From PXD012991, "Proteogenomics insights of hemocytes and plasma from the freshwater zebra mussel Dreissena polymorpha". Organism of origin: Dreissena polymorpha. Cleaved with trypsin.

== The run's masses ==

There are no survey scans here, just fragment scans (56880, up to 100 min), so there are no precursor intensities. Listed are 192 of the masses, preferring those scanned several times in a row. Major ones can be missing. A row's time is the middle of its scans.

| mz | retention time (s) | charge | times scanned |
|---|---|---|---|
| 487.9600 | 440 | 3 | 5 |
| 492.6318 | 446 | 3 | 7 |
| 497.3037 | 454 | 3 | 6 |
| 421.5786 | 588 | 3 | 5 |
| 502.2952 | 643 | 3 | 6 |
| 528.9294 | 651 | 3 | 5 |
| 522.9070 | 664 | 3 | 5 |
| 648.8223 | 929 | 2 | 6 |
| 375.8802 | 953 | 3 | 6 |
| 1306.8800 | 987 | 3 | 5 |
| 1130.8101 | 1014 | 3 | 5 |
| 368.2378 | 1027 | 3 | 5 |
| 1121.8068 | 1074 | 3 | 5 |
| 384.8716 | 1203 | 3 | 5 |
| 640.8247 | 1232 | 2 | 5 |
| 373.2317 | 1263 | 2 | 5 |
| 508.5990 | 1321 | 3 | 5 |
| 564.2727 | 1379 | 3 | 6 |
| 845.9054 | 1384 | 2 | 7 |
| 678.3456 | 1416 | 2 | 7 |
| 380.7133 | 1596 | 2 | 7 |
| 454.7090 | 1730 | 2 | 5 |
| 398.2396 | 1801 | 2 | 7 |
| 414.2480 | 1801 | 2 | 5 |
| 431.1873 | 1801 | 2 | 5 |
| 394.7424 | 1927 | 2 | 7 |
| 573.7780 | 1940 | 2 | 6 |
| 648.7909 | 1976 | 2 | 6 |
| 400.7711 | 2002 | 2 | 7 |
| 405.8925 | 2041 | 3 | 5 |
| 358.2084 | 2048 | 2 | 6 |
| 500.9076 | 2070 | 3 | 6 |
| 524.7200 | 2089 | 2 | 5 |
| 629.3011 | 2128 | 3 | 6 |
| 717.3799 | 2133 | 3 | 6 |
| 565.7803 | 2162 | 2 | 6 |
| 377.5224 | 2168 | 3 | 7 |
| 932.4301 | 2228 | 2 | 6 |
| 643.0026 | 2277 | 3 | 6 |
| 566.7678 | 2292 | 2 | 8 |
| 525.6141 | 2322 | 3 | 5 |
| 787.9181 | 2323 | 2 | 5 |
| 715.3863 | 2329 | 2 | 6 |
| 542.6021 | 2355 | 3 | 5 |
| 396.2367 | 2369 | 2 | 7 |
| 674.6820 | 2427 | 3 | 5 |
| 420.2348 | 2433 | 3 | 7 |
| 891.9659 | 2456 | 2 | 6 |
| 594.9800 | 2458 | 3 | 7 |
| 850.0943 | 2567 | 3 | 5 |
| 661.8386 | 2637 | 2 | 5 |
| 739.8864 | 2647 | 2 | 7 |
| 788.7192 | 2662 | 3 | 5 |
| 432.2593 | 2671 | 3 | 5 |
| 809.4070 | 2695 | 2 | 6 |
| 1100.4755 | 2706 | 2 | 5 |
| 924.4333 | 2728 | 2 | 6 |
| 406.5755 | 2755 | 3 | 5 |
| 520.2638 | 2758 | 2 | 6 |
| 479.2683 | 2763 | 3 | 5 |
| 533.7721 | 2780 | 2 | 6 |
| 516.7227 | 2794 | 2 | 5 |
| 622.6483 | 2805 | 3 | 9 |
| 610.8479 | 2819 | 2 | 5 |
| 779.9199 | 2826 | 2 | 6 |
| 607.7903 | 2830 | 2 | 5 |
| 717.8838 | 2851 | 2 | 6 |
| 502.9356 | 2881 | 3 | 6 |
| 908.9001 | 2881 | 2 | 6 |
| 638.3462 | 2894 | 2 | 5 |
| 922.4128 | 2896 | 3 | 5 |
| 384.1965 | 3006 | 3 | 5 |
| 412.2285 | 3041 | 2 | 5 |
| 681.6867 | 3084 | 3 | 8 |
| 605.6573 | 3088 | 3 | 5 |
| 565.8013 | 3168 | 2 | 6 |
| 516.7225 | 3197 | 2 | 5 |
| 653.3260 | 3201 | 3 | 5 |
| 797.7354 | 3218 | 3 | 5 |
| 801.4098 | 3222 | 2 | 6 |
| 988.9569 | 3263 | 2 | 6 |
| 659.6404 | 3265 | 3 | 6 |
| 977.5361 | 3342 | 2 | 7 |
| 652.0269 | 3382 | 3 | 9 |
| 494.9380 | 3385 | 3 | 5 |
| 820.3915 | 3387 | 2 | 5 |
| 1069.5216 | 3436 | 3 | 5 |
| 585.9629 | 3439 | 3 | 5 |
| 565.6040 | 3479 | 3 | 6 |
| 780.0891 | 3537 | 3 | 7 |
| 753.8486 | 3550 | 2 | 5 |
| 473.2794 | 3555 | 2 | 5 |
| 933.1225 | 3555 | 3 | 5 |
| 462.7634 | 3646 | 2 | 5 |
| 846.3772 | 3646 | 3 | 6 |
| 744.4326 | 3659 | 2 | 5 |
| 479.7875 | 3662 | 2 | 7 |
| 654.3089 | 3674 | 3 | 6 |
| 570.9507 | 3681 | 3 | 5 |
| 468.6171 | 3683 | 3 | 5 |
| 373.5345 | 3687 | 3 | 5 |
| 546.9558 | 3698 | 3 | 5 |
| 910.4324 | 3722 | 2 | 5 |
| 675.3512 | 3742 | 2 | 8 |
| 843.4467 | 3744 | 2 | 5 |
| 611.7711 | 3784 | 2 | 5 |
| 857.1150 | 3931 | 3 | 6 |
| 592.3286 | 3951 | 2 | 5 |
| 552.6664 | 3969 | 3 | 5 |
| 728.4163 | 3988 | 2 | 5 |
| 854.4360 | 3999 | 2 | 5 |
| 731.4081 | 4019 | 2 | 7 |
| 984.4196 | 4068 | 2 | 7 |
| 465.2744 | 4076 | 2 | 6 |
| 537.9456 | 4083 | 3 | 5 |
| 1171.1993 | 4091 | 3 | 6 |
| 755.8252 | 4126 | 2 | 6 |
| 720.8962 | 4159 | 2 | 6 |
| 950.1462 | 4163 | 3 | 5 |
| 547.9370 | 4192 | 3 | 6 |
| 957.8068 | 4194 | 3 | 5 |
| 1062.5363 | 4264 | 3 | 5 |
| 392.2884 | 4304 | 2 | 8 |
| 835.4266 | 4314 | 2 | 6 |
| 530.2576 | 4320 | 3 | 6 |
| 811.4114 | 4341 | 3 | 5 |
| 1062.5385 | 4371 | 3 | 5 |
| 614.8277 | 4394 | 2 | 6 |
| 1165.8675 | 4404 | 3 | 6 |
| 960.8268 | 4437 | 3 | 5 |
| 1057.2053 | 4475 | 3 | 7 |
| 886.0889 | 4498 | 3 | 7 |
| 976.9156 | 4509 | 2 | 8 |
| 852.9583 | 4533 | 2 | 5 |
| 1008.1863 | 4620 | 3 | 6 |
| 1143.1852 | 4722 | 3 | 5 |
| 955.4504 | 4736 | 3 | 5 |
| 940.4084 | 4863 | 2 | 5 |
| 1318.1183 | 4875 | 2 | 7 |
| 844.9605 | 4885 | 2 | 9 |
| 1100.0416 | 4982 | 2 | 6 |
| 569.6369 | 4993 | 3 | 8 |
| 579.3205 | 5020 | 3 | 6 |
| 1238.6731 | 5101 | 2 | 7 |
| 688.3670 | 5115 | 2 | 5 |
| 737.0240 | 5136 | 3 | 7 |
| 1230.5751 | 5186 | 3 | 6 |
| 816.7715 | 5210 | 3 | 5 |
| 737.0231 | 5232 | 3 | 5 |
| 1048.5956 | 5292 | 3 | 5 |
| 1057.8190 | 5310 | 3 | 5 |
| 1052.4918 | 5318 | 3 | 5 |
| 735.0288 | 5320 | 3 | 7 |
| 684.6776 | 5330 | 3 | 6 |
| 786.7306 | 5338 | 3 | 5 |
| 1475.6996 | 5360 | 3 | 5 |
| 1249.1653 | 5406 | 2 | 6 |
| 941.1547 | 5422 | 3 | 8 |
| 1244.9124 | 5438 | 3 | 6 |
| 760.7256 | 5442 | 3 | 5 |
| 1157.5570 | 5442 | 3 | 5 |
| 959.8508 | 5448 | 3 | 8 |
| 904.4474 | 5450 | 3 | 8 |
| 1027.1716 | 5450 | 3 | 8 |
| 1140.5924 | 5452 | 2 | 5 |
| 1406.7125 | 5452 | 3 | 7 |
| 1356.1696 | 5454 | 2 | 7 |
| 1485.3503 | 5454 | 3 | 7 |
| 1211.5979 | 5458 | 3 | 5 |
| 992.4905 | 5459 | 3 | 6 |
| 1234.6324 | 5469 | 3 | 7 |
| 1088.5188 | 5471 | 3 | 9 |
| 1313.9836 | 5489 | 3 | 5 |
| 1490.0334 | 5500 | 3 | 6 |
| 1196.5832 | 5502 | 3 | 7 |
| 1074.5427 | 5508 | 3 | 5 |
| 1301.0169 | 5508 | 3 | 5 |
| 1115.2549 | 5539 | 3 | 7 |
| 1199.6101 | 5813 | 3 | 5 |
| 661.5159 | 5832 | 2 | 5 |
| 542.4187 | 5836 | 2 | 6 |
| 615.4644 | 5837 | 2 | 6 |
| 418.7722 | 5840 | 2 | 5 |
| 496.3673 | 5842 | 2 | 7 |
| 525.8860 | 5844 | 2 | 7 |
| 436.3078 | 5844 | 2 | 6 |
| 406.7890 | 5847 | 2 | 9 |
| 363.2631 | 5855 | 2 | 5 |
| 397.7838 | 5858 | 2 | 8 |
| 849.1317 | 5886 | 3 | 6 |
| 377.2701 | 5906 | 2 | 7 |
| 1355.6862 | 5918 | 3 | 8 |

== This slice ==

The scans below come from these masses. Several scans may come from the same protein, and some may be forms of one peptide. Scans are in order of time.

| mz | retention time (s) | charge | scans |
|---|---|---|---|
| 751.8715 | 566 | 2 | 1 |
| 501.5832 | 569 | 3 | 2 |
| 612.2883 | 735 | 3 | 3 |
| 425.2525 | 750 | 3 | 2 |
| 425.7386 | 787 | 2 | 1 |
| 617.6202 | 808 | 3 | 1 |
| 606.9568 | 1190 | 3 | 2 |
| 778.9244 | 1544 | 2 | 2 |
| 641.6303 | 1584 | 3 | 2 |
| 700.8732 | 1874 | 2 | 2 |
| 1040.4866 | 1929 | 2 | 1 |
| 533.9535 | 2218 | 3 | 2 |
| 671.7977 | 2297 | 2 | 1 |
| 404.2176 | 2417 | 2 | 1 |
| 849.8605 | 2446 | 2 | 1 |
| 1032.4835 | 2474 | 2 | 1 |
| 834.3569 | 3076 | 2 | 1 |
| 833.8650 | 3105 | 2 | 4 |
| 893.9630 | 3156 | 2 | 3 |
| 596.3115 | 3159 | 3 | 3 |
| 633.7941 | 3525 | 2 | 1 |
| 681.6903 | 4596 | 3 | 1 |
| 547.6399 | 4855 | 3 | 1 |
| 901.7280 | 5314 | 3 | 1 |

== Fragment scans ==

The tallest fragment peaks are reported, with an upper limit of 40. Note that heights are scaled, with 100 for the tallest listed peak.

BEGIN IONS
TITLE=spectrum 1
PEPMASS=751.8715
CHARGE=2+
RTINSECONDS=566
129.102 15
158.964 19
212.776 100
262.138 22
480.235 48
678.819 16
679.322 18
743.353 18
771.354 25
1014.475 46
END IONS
Call: RHADQYKDQVDK - strong, 90%
Fragment assignments: 129.102 y1-H2O | 262.138 y2 | 480.235 b4 | 678.819 b11 2+ | 679.322 b11 2+ iso1 | 743.353 p-NH3 2+ | 771.354 b6 | 1014.475 b8

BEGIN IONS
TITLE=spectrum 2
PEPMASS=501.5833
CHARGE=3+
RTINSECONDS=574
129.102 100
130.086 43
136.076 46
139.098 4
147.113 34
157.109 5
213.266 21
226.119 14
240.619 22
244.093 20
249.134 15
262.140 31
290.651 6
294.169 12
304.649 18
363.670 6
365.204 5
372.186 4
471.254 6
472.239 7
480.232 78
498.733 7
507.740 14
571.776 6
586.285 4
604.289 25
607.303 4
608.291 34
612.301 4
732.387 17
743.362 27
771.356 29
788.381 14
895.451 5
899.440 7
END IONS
Same neutral mass as scan 1, in a different charge state and at about the same time. Shared peaks include scan 1's b4, b6 and y2.
Call: RHADQYKDQVDK - very strong, 99%
Fragment assignments: 129.102 y1-H2O | 130.086 y1-NH3 | 136.076 immonium Y | 147.113 y1 | 240.619 b4 2+ | 244.093 internal DQ | 262.140 y2 | 294.169 b2 | 304.649 b5 2+ | 365.204 b3 | 372.186 internal KDQ | 471.254 y4-H2O | 472.239 y4-NH3 | 480.232 b4 | 498.733 b8-H2O 2+ | 507.740 b8 2+ | 571.776 b9 2+ | 586.285 y5-H2O | 604.289 y5 | 608.291 b5 | 612.301 b10-H2O 2+ | 732.387 y6 | 743.362 a6 | 771.356 b6 | 895.451 y7 | 899.440 b7

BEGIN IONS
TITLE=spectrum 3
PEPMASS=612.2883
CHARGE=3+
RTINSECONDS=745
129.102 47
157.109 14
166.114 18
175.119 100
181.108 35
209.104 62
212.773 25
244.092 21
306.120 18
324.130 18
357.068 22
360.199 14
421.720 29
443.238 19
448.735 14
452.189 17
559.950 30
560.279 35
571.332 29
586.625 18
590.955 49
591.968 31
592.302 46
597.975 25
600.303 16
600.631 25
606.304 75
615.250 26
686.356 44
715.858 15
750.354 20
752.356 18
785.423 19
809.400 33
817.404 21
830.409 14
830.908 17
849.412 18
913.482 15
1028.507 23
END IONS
Call: HADQYKDQVDKM(ox)NAR - very strong, 99%
Fragment assignments: 157.109 y1-H2O | 175.119 y1 | 181.108 a2 | 209.104 b2 | 306.120 b3-H2O | 324.130 b3 | 360.199 y3 | 443.238 y4-CH4SO | 452.189 b4 | 571.332 y5-CH4SO | 590.955 p-CH4SO 3+ | 615.250 b5 | 686.356 y6-CH4SO | 750.354 y6 | 785.423 y7-CH4SO | 913.482 y8-CH4SO | 1028.507 y9-CH4SO

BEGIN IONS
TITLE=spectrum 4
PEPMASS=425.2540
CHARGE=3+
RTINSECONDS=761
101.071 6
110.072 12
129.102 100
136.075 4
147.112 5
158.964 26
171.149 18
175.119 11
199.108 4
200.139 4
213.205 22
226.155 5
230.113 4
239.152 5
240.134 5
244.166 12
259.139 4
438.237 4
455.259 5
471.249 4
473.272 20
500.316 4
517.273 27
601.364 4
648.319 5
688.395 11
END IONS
Call: KASSVLSTQKPK - very strong, 99%
Fragment assignments: 101.071 immonium Q | 129.102 y1-H2O | 147.112 y1 | 200.139 b2 | 226.155 y2-H2O | 244.166 y2 | 455.259 b5-H2O | 473.272 b5 | 500.316 y4 | 601.364 y5 | 688.395 y6

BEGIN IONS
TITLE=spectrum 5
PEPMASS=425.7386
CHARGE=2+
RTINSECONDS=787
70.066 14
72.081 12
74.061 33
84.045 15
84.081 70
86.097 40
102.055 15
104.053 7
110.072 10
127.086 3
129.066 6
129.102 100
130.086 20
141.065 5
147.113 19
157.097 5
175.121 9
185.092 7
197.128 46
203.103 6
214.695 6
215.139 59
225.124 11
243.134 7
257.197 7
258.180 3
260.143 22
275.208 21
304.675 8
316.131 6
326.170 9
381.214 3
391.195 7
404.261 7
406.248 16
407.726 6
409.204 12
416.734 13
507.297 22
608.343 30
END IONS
Call: ELTTMKK - very strong, 98%
Fragment assignments: 74.061 immonium T | 84.045 immonium E-H2O | 84.081 immonium K-NH3 | 86.097 immonium L/I | 102.055 a1 | 104.053 immonium M | 129.102 y1-H2O | 130.086 y1-NH3 | 147.113 y1 | 185.092 internal TT-H2O | 203.103 internal TT | 215.139 a2 | 225.124 b2-H2O | 243.134 b2 | 257.197 y2-H2O | 258.180 y2-NH3 | 260.143 internal MK | 275.208 y2 | 304.675 y5 2+ | 326.170 b3-H2O | 406.248 y3 | 416.734 p-H2O 2+ | 507.297 y4 | 608.343 y5

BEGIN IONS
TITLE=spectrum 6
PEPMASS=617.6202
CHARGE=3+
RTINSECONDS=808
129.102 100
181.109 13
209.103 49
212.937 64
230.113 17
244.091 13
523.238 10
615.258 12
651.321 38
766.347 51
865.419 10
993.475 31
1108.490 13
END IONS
Against scan 3, this peptide measures about 16.00 Da heavier. Recurring here: that scan's b2 and b5. Shifted by that mass: that scan's y6 to 766.347.
Call: HADQYKDQVDKM(diox)NAR - moderate, 80%; alternatively something unlisted - very weak, 20%
Fragment assignments: 181.109 a2 | 209.103 b2 | 244.091 internal DQ | 523.238 y4 | 615.258 b5 | 651.321 y5 | 766.347 y6 | 865.419 y7 | 993.475 y8 | 1108.490 y9

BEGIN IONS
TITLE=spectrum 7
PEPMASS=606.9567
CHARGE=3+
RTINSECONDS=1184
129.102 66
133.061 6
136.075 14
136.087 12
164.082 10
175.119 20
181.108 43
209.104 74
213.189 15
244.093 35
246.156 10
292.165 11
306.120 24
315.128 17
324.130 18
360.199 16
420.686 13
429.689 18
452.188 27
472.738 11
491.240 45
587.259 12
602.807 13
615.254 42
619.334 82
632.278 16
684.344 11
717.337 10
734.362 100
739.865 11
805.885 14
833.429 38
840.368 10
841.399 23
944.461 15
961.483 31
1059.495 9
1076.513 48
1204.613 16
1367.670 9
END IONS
Relative to scan 3, the neutral mass is about 15.99 Da lighter. Shared peaks include that scan's b2, b3, b4, b5, y1 and y3. Moved by the same mass: that scan's y6 to 734.362.
Call: HADQYKDQVDKMNAR - very strong, 99%
Fragment assignments: 136.075 immonium Y | 175.119 y1 | 181.108 a2 | 209.104 b2 | 244.093 internal DQ | 246.156 y2 | 292.165 internal YK | 306.120 b3-H2O | 315.128 internal ADQ | 324.130 b3 | 360.199 y3 | 420.686 b7-H2O 2+ | 429.689 b7 2+ | 452.188 b4 | 472.738 y8-NH3 2+ | 491.240 y4 | 587.259 a5 | 602.807 y10 2+ | 615.254 b5 | 619.334 y5 | 684.344 y11 2+ | 717.337 y6-NH3 | 734.362 y6 | 739.865 y12-NH3 2+ | 805.885 y13 2+ | 833.429 y7 | 840.368 b7-H2O | 841.399 y14 2+ | 944.461 y8-NH3 | 961.483 y8 | 1059.495 y9-NH3 | 1076.513 y9 | 1204.613 y10 | 1367.670 y11

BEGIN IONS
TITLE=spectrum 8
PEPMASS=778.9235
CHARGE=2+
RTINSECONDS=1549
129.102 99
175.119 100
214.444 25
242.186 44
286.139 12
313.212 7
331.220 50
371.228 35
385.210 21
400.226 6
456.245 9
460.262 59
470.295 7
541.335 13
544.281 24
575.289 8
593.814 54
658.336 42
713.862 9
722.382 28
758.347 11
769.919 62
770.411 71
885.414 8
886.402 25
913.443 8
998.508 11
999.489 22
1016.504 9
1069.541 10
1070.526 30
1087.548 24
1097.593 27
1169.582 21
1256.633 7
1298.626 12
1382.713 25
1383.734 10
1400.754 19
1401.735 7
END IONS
Call: LKEVALQAEDERR - very strong, 99%
Fragment assignments: 175.119 y1 | 242.186 b2 | 313.212 y2-H2O | 331.220 y2 | 371.228 b3 | 460.262 y3 | 470.295 b4 | 541.335 b5 | 544.281 y9 2+ | 575.289 y4 | 593.814 y10 2+ | 658.336 y11 2+ | 713.862 y12-NH3 2+ | 722.382 y12 2+ | 758.347 y6-NH3 | 769.919 p-H2O 2+ | 770.411 p-NH3 2+ | 885.414 y7-H2O | 886.402 y7-NH3 | 998.508 y8-H2O | 999.489 y8-NH3 | 1016.504 y8 | 1069.541 y9-H2O | 1070.526 y9-NH3 | 1087.548 y9 | 1097.593 b10 | 1169.582 y10-NH3 | 1298.626 y11-NH3 | 1382.713 b12

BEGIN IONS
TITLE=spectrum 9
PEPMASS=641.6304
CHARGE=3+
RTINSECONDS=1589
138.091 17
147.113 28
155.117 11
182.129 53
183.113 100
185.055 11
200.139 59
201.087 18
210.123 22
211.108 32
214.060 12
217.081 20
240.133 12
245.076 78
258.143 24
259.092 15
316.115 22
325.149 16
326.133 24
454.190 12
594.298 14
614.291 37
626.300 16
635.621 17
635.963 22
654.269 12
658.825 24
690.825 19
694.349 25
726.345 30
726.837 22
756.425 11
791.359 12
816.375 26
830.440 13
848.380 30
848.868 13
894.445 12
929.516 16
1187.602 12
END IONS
Call: QVDEAEEEVTRM(ox)NTQK - strong, 90%
Fragment assignments: 138.091 y2 2+ | 147.113 y1 | 200.139 a2 | 201.087 internal EA | 210.123 b2-H2O | 211.108 b2-NH3 | 217.081 internal DE-CO | 245.076 internal DE | 258.143 y2-NH3 | 259.092 internal EE | 316.115 internal DEA | 325.149 b3-H2O | 326.133 b3-NH3 | 454.190 b4-H2O | 626.300 y10 2+ | 635.621 p-H2O 3+ | 635.963 p-NH3 3+ | 654.269 b6-H2O | 658.825 y11-CH4SO 2+ | 690.825 y11 2+ | 694.349 y12-CH4SO 2+ | 726.345 y12 2+ | 816.375 y14-CH4SO 2+ | 848.380 y14 2+ | 894.445 y7 | 929.516 y8-CH4SO | 1187.602 y10-CH4SO

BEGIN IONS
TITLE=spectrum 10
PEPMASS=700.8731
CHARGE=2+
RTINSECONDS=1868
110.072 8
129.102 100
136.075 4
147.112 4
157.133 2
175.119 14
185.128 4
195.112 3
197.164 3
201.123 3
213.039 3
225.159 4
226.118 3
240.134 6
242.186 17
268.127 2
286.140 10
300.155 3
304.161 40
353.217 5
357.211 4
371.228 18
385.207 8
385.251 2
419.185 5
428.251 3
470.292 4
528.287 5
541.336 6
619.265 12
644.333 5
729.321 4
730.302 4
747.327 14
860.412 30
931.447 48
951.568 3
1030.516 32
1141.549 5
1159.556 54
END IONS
Against scan 8, the neutral mass is about 156.10 Da lighter. Recurring here: scan 8's b2, b3, b4, b5 and y1. Moved by the same mass, divided by the ion's charge: scan 8's y3 to 304.161 (y2 here), y4 to 419.185 (y3 here), y8 to 860.412 (y7 here), y9 to 931.447 (y8 here), y12 2+ to 644.333 (y11 2+ here).
Call: LKEVALQAEDER - very strong, 99%
Fragment assignments: 157.133 internal AL-CO | 175.119 y1 | 185.128 internal AL | 225.159 b2-NH3 | 242.186 b2 | 300.155 internal EVA | 304.161 y2 | 353.217 b3-H2O | 357.211 internal KEV | 371.228 b3 | 419.185 y3 | 428.251 internal KEVA | 470.292 b4 | 541.336 b5 | 619.265 y5 | 644.333 y11 2+ | 729.321 y6-H2O | 730.302 y6-NH3 | 747.327 y6 | 860.412 y7 | 931.447 y8 | 1030.516 y9 | 1141.549 y10-H2O | 1159.556 y10

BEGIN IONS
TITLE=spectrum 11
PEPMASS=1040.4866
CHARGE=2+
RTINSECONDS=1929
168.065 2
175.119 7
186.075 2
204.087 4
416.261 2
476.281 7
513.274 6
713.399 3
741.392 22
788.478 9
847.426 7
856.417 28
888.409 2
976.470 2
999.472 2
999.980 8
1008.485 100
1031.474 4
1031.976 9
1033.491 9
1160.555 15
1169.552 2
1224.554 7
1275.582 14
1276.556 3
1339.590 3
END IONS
Call: IQRDLDDTM(ox)EQNETLSR - strong, 90%
Fragment assignments: 175.119 y1 | 476.281 y4 | 513.274 b4 | 713.399 a6 | 741.392 b6 | 847.426 y7 | 856.417 b7 | 976.470 y8 | 1008.485 p-CH4SO 2+ | 1031.474 p-H2O 2+ | 1031.976 p-NH3 2+ | 1160.555 y10-CH4SO | 1169.552 b10-CH4SO | 1224.554 y10 | 1275.582 y11-CH4SO | 1339.590 y11

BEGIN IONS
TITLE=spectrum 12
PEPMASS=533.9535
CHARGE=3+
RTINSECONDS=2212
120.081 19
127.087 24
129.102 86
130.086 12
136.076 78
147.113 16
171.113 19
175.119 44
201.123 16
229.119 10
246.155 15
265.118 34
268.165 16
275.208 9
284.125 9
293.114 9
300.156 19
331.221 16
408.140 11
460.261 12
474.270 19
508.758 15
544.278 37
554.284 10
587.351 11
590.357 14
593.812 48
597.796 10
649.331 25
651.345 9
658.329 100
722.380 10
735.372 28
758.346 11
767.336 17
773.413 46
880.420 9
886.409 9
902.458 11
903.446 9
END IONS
Call: LK(carb)EVALQAEDERR - weak, 45%; alternatively (carb)-LKEVALQAEDERR - very weak, 35%; alternatively something unlisted - very weak, 20%
The fragments leave the site open.
Fragment assignments, taking the likeliest candidate: 175.119 y1 | 268.165 b2-NH3 | 300.156 internal EVA | 331.221 y2 | 460.261 y3 | 508.758 y8 2+ | 544.278 y9 2+ | 593.812 y10 2+ | 649.331 y11-H2O 2+ | 658.329 y11 2+ | 735.372 y12-NH3 2+ | 758.346 y6-NH3 | 886.409 y7-NH3

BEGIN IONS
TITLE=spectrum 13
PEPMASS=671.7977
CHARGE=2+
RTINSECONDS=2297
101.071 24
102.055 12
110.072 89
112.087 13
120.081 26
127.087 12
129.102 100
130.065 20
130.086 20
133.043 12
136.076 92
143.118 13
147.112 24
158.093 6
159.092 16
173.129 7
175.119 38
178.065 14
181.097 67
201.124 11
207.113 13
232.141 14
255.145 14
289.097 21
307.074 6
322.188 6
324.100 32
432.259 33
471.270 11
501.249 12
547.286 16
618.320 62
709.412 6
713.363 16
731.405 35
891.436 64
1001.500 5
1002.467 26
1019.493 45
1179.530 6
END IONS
Call: YC(cam)QC(cam)IADTVGR - very strong, 99%
Fragment assignments: 101.071 immonium Q | 112.087 immonium R-NH3 | 133.043 immonium C(cam) | 136.076 immonium Y | 158.093 y1-NH3 | 173.129 internal TV-CO | 175.119 y1 | 201.124 internal TV | 232.141 y2 | 289.097 internal C(cam)Q | 324.100 b2 | 432.259 y4 | 501.249 y9-H2O 2+ | 547.286 y5 | 618.320 y6 | 731.405 y7 | 891.436 y8 | 1002.467 y9-NH3 | 1019.493 y9 | 1179.530 y10

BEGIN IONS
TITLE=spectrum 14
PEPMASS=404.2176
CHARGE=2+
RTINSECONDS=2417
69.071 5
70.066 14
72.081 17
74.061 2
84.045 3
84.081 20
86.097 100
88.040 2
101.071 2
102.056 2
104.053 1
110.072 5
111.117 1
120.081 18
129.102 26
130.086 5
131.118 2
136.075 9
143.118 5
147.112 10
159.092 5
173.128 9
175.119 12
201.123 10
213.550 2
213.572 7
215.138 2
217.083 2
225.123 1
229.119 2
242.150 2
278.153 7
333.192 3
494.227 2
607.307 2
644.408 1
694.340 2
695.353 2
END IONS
Call: no reliable match

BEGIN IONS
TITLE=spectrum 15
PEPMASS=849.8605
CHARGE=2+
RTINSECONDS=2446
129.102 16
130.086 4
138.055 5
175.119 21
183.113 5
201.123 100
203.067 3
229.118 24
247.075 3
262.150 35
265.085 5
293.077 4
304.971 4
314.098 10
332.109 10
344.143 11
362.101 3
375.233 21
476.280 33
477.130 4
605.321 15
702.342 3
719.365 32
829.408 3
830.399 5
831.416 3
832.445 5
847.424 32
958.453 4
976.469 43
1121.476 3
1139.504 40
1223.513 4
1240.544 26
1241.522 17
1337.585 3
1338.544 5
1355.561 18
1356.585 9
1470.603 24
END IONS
Relative to scan 11, this peptide measures about 381.25 Da lighter. The peaks in common include scan 11's y1, y4, y7 and y8.
Call: DLDDTM(diox)EQNETLSR - strong, 90%
Fragment assignments: 175.119 y1 | 201.123 a2 | 229.118 b2 | 247.075 internal TM(diox)-H2O | 262.150 y2 | 265.085 internal TM(diox) | 293.077 internal M(diox)E | 314.098 internal DDT-H2O | 332.109 internal DDT | 344.143 b3 | 375.233 y3 | 476.280 y4 | 605.321 y5 | 702.342 y6-NH3 | 719.365 y6 | 829.408 y7-H2O | 830.399 y7-NH3 | 847.424 y7 | 958.453 y8-H2O | 976.469 y8 | 1121.476 y9-H2O | 1139.504 y9 | 1223.513 y10-NH3 | 1240.544 y10 | 1337.585 y11-H2O | 1338.544 y11-NH3 | 1355.561 y11 | 1470.603 y12

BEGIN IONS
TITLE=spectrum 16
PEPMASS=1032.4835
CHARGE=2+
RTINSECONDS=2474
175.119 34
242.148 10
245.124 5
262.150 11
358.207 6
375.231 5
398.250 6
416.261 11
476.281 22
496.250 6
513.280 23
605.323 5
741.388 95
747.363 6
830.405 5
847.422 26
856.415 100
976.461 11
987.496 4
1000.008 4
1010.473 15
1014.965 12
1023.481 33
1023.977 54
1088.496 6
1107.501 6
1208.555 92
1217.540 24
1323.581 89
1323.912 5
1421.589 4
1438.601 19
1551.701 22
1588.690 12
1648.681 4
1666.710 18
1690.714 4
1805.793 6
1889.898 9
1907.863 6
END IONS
Against scan 11, this peptide measures about 16.01 Da lighter. The peaks in common include scan 11's b4, b6, b7, y1, y4, y7 and y8. Shifted by that mass: that scan's y10 to 1208.555, y11 to 1323.581.
Call: IQRDLDDTMEQNETLSR - very strong, 99%
Fragment assignments: 175.119 y1 | 242.148 b2 | 245.124 y2-NH3 | 262.150 y2 | 358.207 y3-NH3 | 375.231 y3 | 398.250 b3 | 476.281 y4 | 496.250 b4-NH3 | 513.280 b4 | 605.323 y5 | 741.388 b6 | 830.405 y7-NH3 | 847.422 y7 | 856.415 b7 | 976.461 y8 | 1023.481 p-H2O 2+ | 1023.977 p-NH3 2+ | 1088.496 b9 | 1107.501 y9 | 1208.555 y10 | 1217.540 b10 | 1323.581 y11 | 1421.589 y12-NH3 | 1438.601 y12 | 1551.701 y13 | 1588.690 b13 | 1648.681 y14-H2O | 1666.710 y14 | 1805.793 y15-NH3

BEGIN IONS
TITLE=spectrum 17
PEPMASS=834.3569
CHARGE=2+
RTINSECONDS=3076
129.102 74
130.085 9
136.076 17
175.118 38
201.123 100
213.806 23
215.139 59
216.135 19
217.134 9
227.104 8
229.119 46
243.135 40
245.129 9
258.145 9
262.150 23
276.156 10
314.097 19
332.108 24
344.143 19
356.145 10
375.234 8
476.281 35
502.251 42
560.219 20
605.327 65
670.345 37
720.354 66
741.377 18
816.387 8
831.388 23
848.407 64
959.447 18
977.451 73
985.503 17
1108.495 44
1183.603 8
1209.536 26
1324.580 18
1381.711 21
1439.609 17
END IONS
Relative to scan 15, this peptide measures about 31.01 Da lighter. The peaks in common include scan 15's b2, b3, y1, y2, y3, y4 and y5. Shifted by that mass: scan 15's y9 to 1108.495, y10 to 1209.536, y11 to 1324.580, y12 to 1439.609.
Call: DLDDTMEQN(deam)ETLSR - very strong, 99%
Fragment assignments: 175.118 y1 | 201.123 a2 | 215.139 internal TL | 229.119 b2 | 245.129 y2-NH3 | 262.150 y2 | 314.097 internal DDT-H2O | 332.108 internal DDT | 344.143 b3 | 375.234 y3 | 476.281 y4 | 560.219 b5 | 605.327 y5 | 720.354 y6 | 831.388 y7-NH3 | 848.407 y7 | 959.447 y8-H2O | 977.451 y8 | 1108.495 y9 | 1209.536 y10 | 1324.580 y11 | 1439.609 y12

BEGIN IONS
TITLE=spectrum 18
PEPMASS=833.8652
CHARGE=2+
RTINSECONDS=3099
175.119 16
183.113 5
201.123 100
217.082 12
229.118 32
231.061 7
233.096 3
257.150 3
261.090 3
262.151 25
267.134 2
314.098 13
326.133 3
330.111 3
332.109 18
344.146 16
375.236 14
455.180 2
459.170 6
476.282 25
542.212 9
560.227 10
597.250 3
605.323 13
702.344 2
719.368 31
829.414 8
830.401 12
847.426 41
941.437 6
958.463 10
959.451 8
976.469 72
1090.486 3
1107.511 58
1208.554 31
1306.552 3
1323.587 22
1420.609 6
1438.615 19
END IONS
Relative to scan 17, the neutral mass is about 0.98 Da lighter. The peaks in common include scan 17's b2, b3, y1, y2, y3, y4 and y5. Moved by the same mass: scan 17's y6 to 719.368, y7 to 847.426, y8 to 976.469, y9 to 1107.511, y10 to 1208.554.
Call: DLDDTMEQNETLSR - very strong, 99%
Fragment assignments: 175.119 y1 | 201.123 a2 | 217.082 internal DT | 229.118 b2 | 231.061 internal DD | 233.096 internal TM | 261.090 internal ME | 262.151 y2 | 314.098 internal DDT-H2O | 326.133 b3-H2O | 332.109 internal DDT | 344.146 b3 | 375.236 y3 | 459.170 b4 | 476.282 y4 | 542.212 b5-H2O | 605.323 y5 | 702.344 y6-NH3 | 719.368 y6 | 829.414 y7-H2O | 830.401 y7-NH3 | 847.426 y7 | 958.463 y8-H2O | 959.451 y8-NH3 | 976.469 y8 | 1090.486 y9-NH3 | 1107.511 y9 | 1208.554 y10 | 1306.552 y11-NH3 | 1323.587 y11 | 1420.609 y12-H2O | 1438.615 y12

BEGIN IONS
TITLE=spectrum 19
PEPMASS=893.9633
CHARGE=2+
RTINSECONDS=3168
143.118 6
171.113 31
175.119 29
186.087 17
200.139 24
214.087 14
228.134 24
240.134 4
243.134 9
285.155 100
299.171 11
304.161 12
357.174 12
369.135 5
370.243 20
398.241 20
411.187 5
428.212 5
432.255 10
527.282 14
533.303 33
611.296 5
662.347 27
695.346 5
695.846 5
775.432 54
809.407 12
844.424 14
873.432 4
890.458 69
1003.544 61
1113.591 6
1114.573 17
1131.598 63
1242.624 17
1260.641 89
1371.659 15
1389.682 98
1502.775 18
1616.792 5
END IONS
Call: VANLEEQLDLETKER - very strong, 99%
Fragment assignments: 143.118 a2 | 171.113 b2 | 175.119 y1 | 186.087 internal AN | 200.139 internal NL-CO | 228.134 internal NL | 243.134 internal LE | 285.155 b3 | 299.171 internal ANL | 304.161 y2 | 357.174 internal NLE | 370.243 a4 | 398.241 b4 | 428.212 internal ANLE | 432.255 y3 | 527.282 b5 | 533.303 y4 | 662.347 y5 | 695.346 y11 2+ | 695.846 y11 2+ iso1 | 775.432 y6 | 844.424 y14 2+ | 873.432 y7-NH3 | 890.458 y7 | 1003.544 y8 | 1113.591 y9-H2O | 1114.573 y9-NH3 | 1131.598 y9 | 1242.624 y10-H2O | 1260.641 y10 | 1389.682 y11 | 1502.775 y12

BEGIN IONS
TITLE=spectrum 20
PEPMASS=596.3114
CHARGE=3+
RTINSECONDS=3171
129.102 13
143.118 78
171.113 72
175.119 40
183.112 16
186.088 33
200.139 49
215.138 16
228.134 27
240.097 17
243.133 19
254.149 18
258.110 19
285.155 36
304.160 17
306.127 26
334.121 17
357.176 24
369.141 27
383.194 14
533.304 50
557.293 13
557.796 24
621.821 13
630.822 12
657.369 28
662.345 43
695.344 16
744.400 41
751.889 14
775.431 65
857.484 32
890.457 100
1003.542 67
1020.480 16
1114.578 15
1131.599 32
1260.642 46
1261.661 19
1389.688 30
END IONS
The same neutral mass as scan 19, in a different charge state and at about the same time. Shared peaks include scan 19's y5, y6, y7, y8, y9, y10, y11 and y11 2+.
Call: VANLEEQLDLETKER - very strong, 99%
Fragment assignments: 143.118 a2 | 171.113 b2 | 175.119 y1 | 186.088 internal AN | 200.139 internal NL-CO | 215.138 internal LE-CO | 228.134 internal NL | 240.097 internal EQ-H2O | 243.133 internal LE | 258.110 internal EQ | 285.155 b3 | 304.160 y2 | 357.176 internal NLE | 533.304 y4 | 557.293 y9-H2O 2+ | 557.796 y9-NH3 2+ | 621.821 y10-H2O 2+ | 630.822 y10 2+ | 662.345 y5 | 695.344 y11 2+ | 751.889 y12 2+ | 775.431 y6 | 890.457 y7 | 1003.542 y8 | 1114.578 y9-NH3 | 1131.599 y9 | 1260.642 y10 | 1389.688 y11

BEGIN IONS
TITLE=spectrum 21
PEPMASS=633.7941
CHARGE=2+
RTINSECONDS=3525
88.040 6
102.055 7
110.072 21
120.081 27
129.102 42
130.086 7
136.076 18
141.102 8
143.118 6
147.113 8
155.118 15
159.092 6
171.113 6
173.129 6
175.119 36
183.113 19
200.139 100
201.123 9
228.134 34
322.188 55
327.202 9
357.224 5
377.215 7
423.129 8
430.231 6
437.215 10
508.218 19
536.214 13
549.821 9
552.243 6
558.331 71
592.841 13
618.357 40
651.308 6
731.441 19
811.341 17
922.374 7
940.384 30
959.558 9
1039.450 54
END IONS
Call: NIVEC(cam)VDDFR - very strong, 99%
Fragment assignments: 88.040 immonium D | 102.055 immonium E | 120.081 immonium F | 175.119 y1 | 200.139 a2 | 228.134 b2 | 322.188 y2 | 327.202 b3 | 437.215 y3 | 552.243 y4 | 651.308 y5 | 811.341 y6 | 922.374 y7-H2O | 940.384 y7 | 1039.450 y8

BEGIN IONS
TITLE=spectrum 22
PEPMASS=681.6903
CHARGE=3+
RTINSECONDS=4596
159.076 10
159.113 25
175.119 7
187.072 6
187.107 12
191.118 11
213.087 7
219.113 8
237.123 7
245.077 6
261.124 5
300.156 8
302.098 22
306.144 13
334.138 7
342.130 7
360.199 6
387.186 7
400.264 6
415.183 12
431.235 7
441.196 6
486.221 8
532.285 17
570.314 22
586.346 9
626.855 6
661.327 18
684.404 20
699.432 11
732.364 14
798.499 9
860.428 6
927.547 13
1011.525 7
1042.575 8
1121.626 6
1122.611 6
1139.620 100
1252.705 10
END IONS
Call: DSHIYTGIQTEIPLLEGR via the M+1 peak - weak, 50%; alternatively PDTTRPSTTVLDTPRQTR via the M+1 peak - very weak, 10%; alternatively something unlisted - weak, 40%
More than one sequence is compatible with the scan.
Fragment assignments, taking the likeliest candidate: 175.119 y1 | 570.314 y5-NH3 | 684.404 y6

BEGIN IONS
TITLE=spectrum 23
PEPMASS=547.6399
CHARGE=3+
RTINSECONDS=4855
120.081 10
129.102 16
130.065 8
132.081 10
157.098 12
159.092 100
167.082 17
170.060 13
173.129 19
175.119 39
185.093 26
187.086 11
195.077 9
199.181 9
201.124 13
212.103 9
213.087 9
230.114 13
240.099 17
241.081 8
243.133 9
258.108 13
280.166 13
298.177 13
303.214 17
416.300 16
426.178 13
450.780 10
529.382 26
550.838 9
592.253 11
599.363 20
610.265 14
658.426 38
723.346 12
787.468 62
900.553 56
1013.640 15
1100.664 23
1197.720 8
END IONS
Call: QEWPSILEELLKR - moderate, 75%; alternatively something unlisted - very weak, 25%
Fragment assignments: 157.098 internal PS-CO | 159.092 immonium W | 167.082 internal PS-H2O | 173.129 internal SI-CO | 175.119 y1 | 185.093 internal PS | 201.124 internal SI | 230.114 a2 | 240.099 b2-H2O | 241.081 b2-NH3 | 243.133 internal LE | 258.108 b2 | 280.166 internal PSI-H2O | 298.177 internal PSI | 303.214 y2 | 416.300 y3 | 426.178 b3-H2O | 450.780 y7 2+ | 529.382 y4 | 550.838 y9 2+ | 599.363 y10 2+ | 610.265 b5-H2O | 658.426 y5 | 723.346 b6-H2O | 787.468 y6 | 900.553 y7 | 1013.640 y8 | 1100.664 y9 | 1197.720 y10

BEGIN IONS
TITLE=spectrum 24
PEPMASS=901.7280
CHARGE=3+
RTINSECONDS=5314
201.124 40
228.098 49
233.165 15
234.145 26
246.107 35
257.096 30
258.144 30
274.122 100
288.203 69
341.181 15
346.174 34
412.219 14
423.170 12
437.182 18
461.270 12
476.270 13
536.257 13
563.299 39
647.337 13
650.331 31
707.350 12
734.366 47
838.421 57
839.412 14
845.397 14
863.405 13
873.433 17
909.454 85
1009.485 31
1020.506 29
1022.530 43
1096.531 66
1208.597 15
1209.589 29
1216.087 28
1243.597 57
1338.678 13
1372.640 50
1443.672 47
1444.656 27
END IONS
Call: no peptide assigned

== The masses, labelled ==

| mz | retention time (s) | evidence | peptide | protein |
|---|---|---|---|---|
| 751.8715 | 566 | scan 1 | RHADQYKDQVDK | Myosin motor domain-containing protein (A0A9D4RDQ0) |
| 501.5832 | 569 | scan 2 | RHADQYKDQVDK | Myosin motor domain-containing protein (A0A9D4RDQ0) |
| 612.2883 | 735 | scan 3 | HADQYKDQVDKM(ox)NAR | Myosin motor domain-containing protein (A0A9D4RDQ0) |
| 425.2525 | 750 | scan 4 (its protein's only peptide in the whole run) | KASSVLSTQKPK | Uncharacterized protein (A0A9D4GG25) (rests on one peptide) |
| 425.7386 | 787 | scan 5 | ELTTMKK | Myosin motor domain-containing protein (A0A9D4RDQ0) |
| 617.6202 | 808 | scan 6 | HADQYKDQVDKM(diox)NAR (uncertain) | Myosin motor domain-containing protein (A0A9D4RDQ0), if the peptide is right |
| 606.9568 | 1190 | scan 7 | HADQYKDQVDKMNAR | Myosin motor domain-containing protein (A0A9D4RDQ0) |
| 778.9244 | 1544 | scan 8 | LKEVALQAEDERR | Myosin motor domain-containing protein (A0A9D4RDQ0) |
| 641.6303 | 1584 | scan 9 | QVDEAEEEVTRM(ox)NTQK | Myosin motor domain-containing protein (A0A9D4RDQ0) |
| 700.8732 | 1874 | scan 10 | LKEVALQAEDER | Myosin motor domain-containing protein (A0A9D4RDQ0) |
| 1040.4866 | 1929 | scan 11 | IQRDLDDTM(ox)EQNETLSR | Myosin motor domain-containing protein (A0A9D4RDQ0) |
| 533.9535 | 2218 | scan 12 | LK(carb)EVALQAEDERR (site uncertain) | Myosin motor domain-containing protein (A0A9D4RDQ0) |
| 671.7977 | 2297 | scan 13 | YC(cam)QC(cam)IADTVGR | DDHD domain-containing protein (A0A9D4M858) |
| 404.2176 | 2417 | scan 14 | unknown | - |
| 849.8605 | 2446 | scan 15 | DLDDTM(diox)EQNETLSR | Myosin motor domain-containing protein (A0A9D4RDQ0) |
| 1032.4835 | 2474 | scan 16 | IQRDLDDTMEQNETLSR | Myosin motor domain-containing protein (A0A9D4RDQ0) |
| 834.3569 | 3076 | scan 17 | DLDDTMEQN(deam)ETLSR | Myosin motor domain-containing protein (A0A9D4RDQ0) |
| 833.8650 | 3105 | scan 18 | DLDDTMEQNETLSR | Myosin motor domain-containing protein (A0A9D4RDQ0) |
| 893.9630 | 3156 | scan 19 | VANLEEQLDLETKER | Myosin motor domain-containing protein (A0A9D4RDQ0) |
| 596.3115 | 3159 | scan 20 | VANLEEQLDLETKER | Myosin motor domain-containing protein (A0A9D4RDQ0) |
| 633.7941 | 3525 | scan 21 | NIVEC(cam)VDDFR | DDHD domain-containing protein (A0A9D4M858) |
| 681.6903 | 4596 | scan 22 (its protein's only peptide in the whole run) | DSHIYTGIQTEIPLLEGR via the M+1 peak (only a guess) | Uncharacterized protein (A0A9D4GG25), if the peptide is right (rests on one peptide) |
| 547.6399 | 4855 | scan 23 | QEWPSILEELLKR (uncertain) | - |
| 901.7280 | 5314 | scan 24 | unknown | - |

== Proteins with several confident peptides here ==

- Scans 1, 2, 3, 5, 7, 8, 9, 10, 11, 12, 15, 16, 17, 18, 19 and 20: 9 peptides of Myosin motor domain-containing protein (DPMN_026642, A0A9D4RDQ0). These scans cover residues 1716-1730, 1744-1771, 1778-1793 and 1796-1819 of its 1856 residues. Scan 6 may belong here too.
- Scans 13 and 21: 2 peptides of DDHD domain-containing protein (DPMN_034193, A0A9D4M858). These scans cover residues 456-465 and 540-550 of its 1103 residues.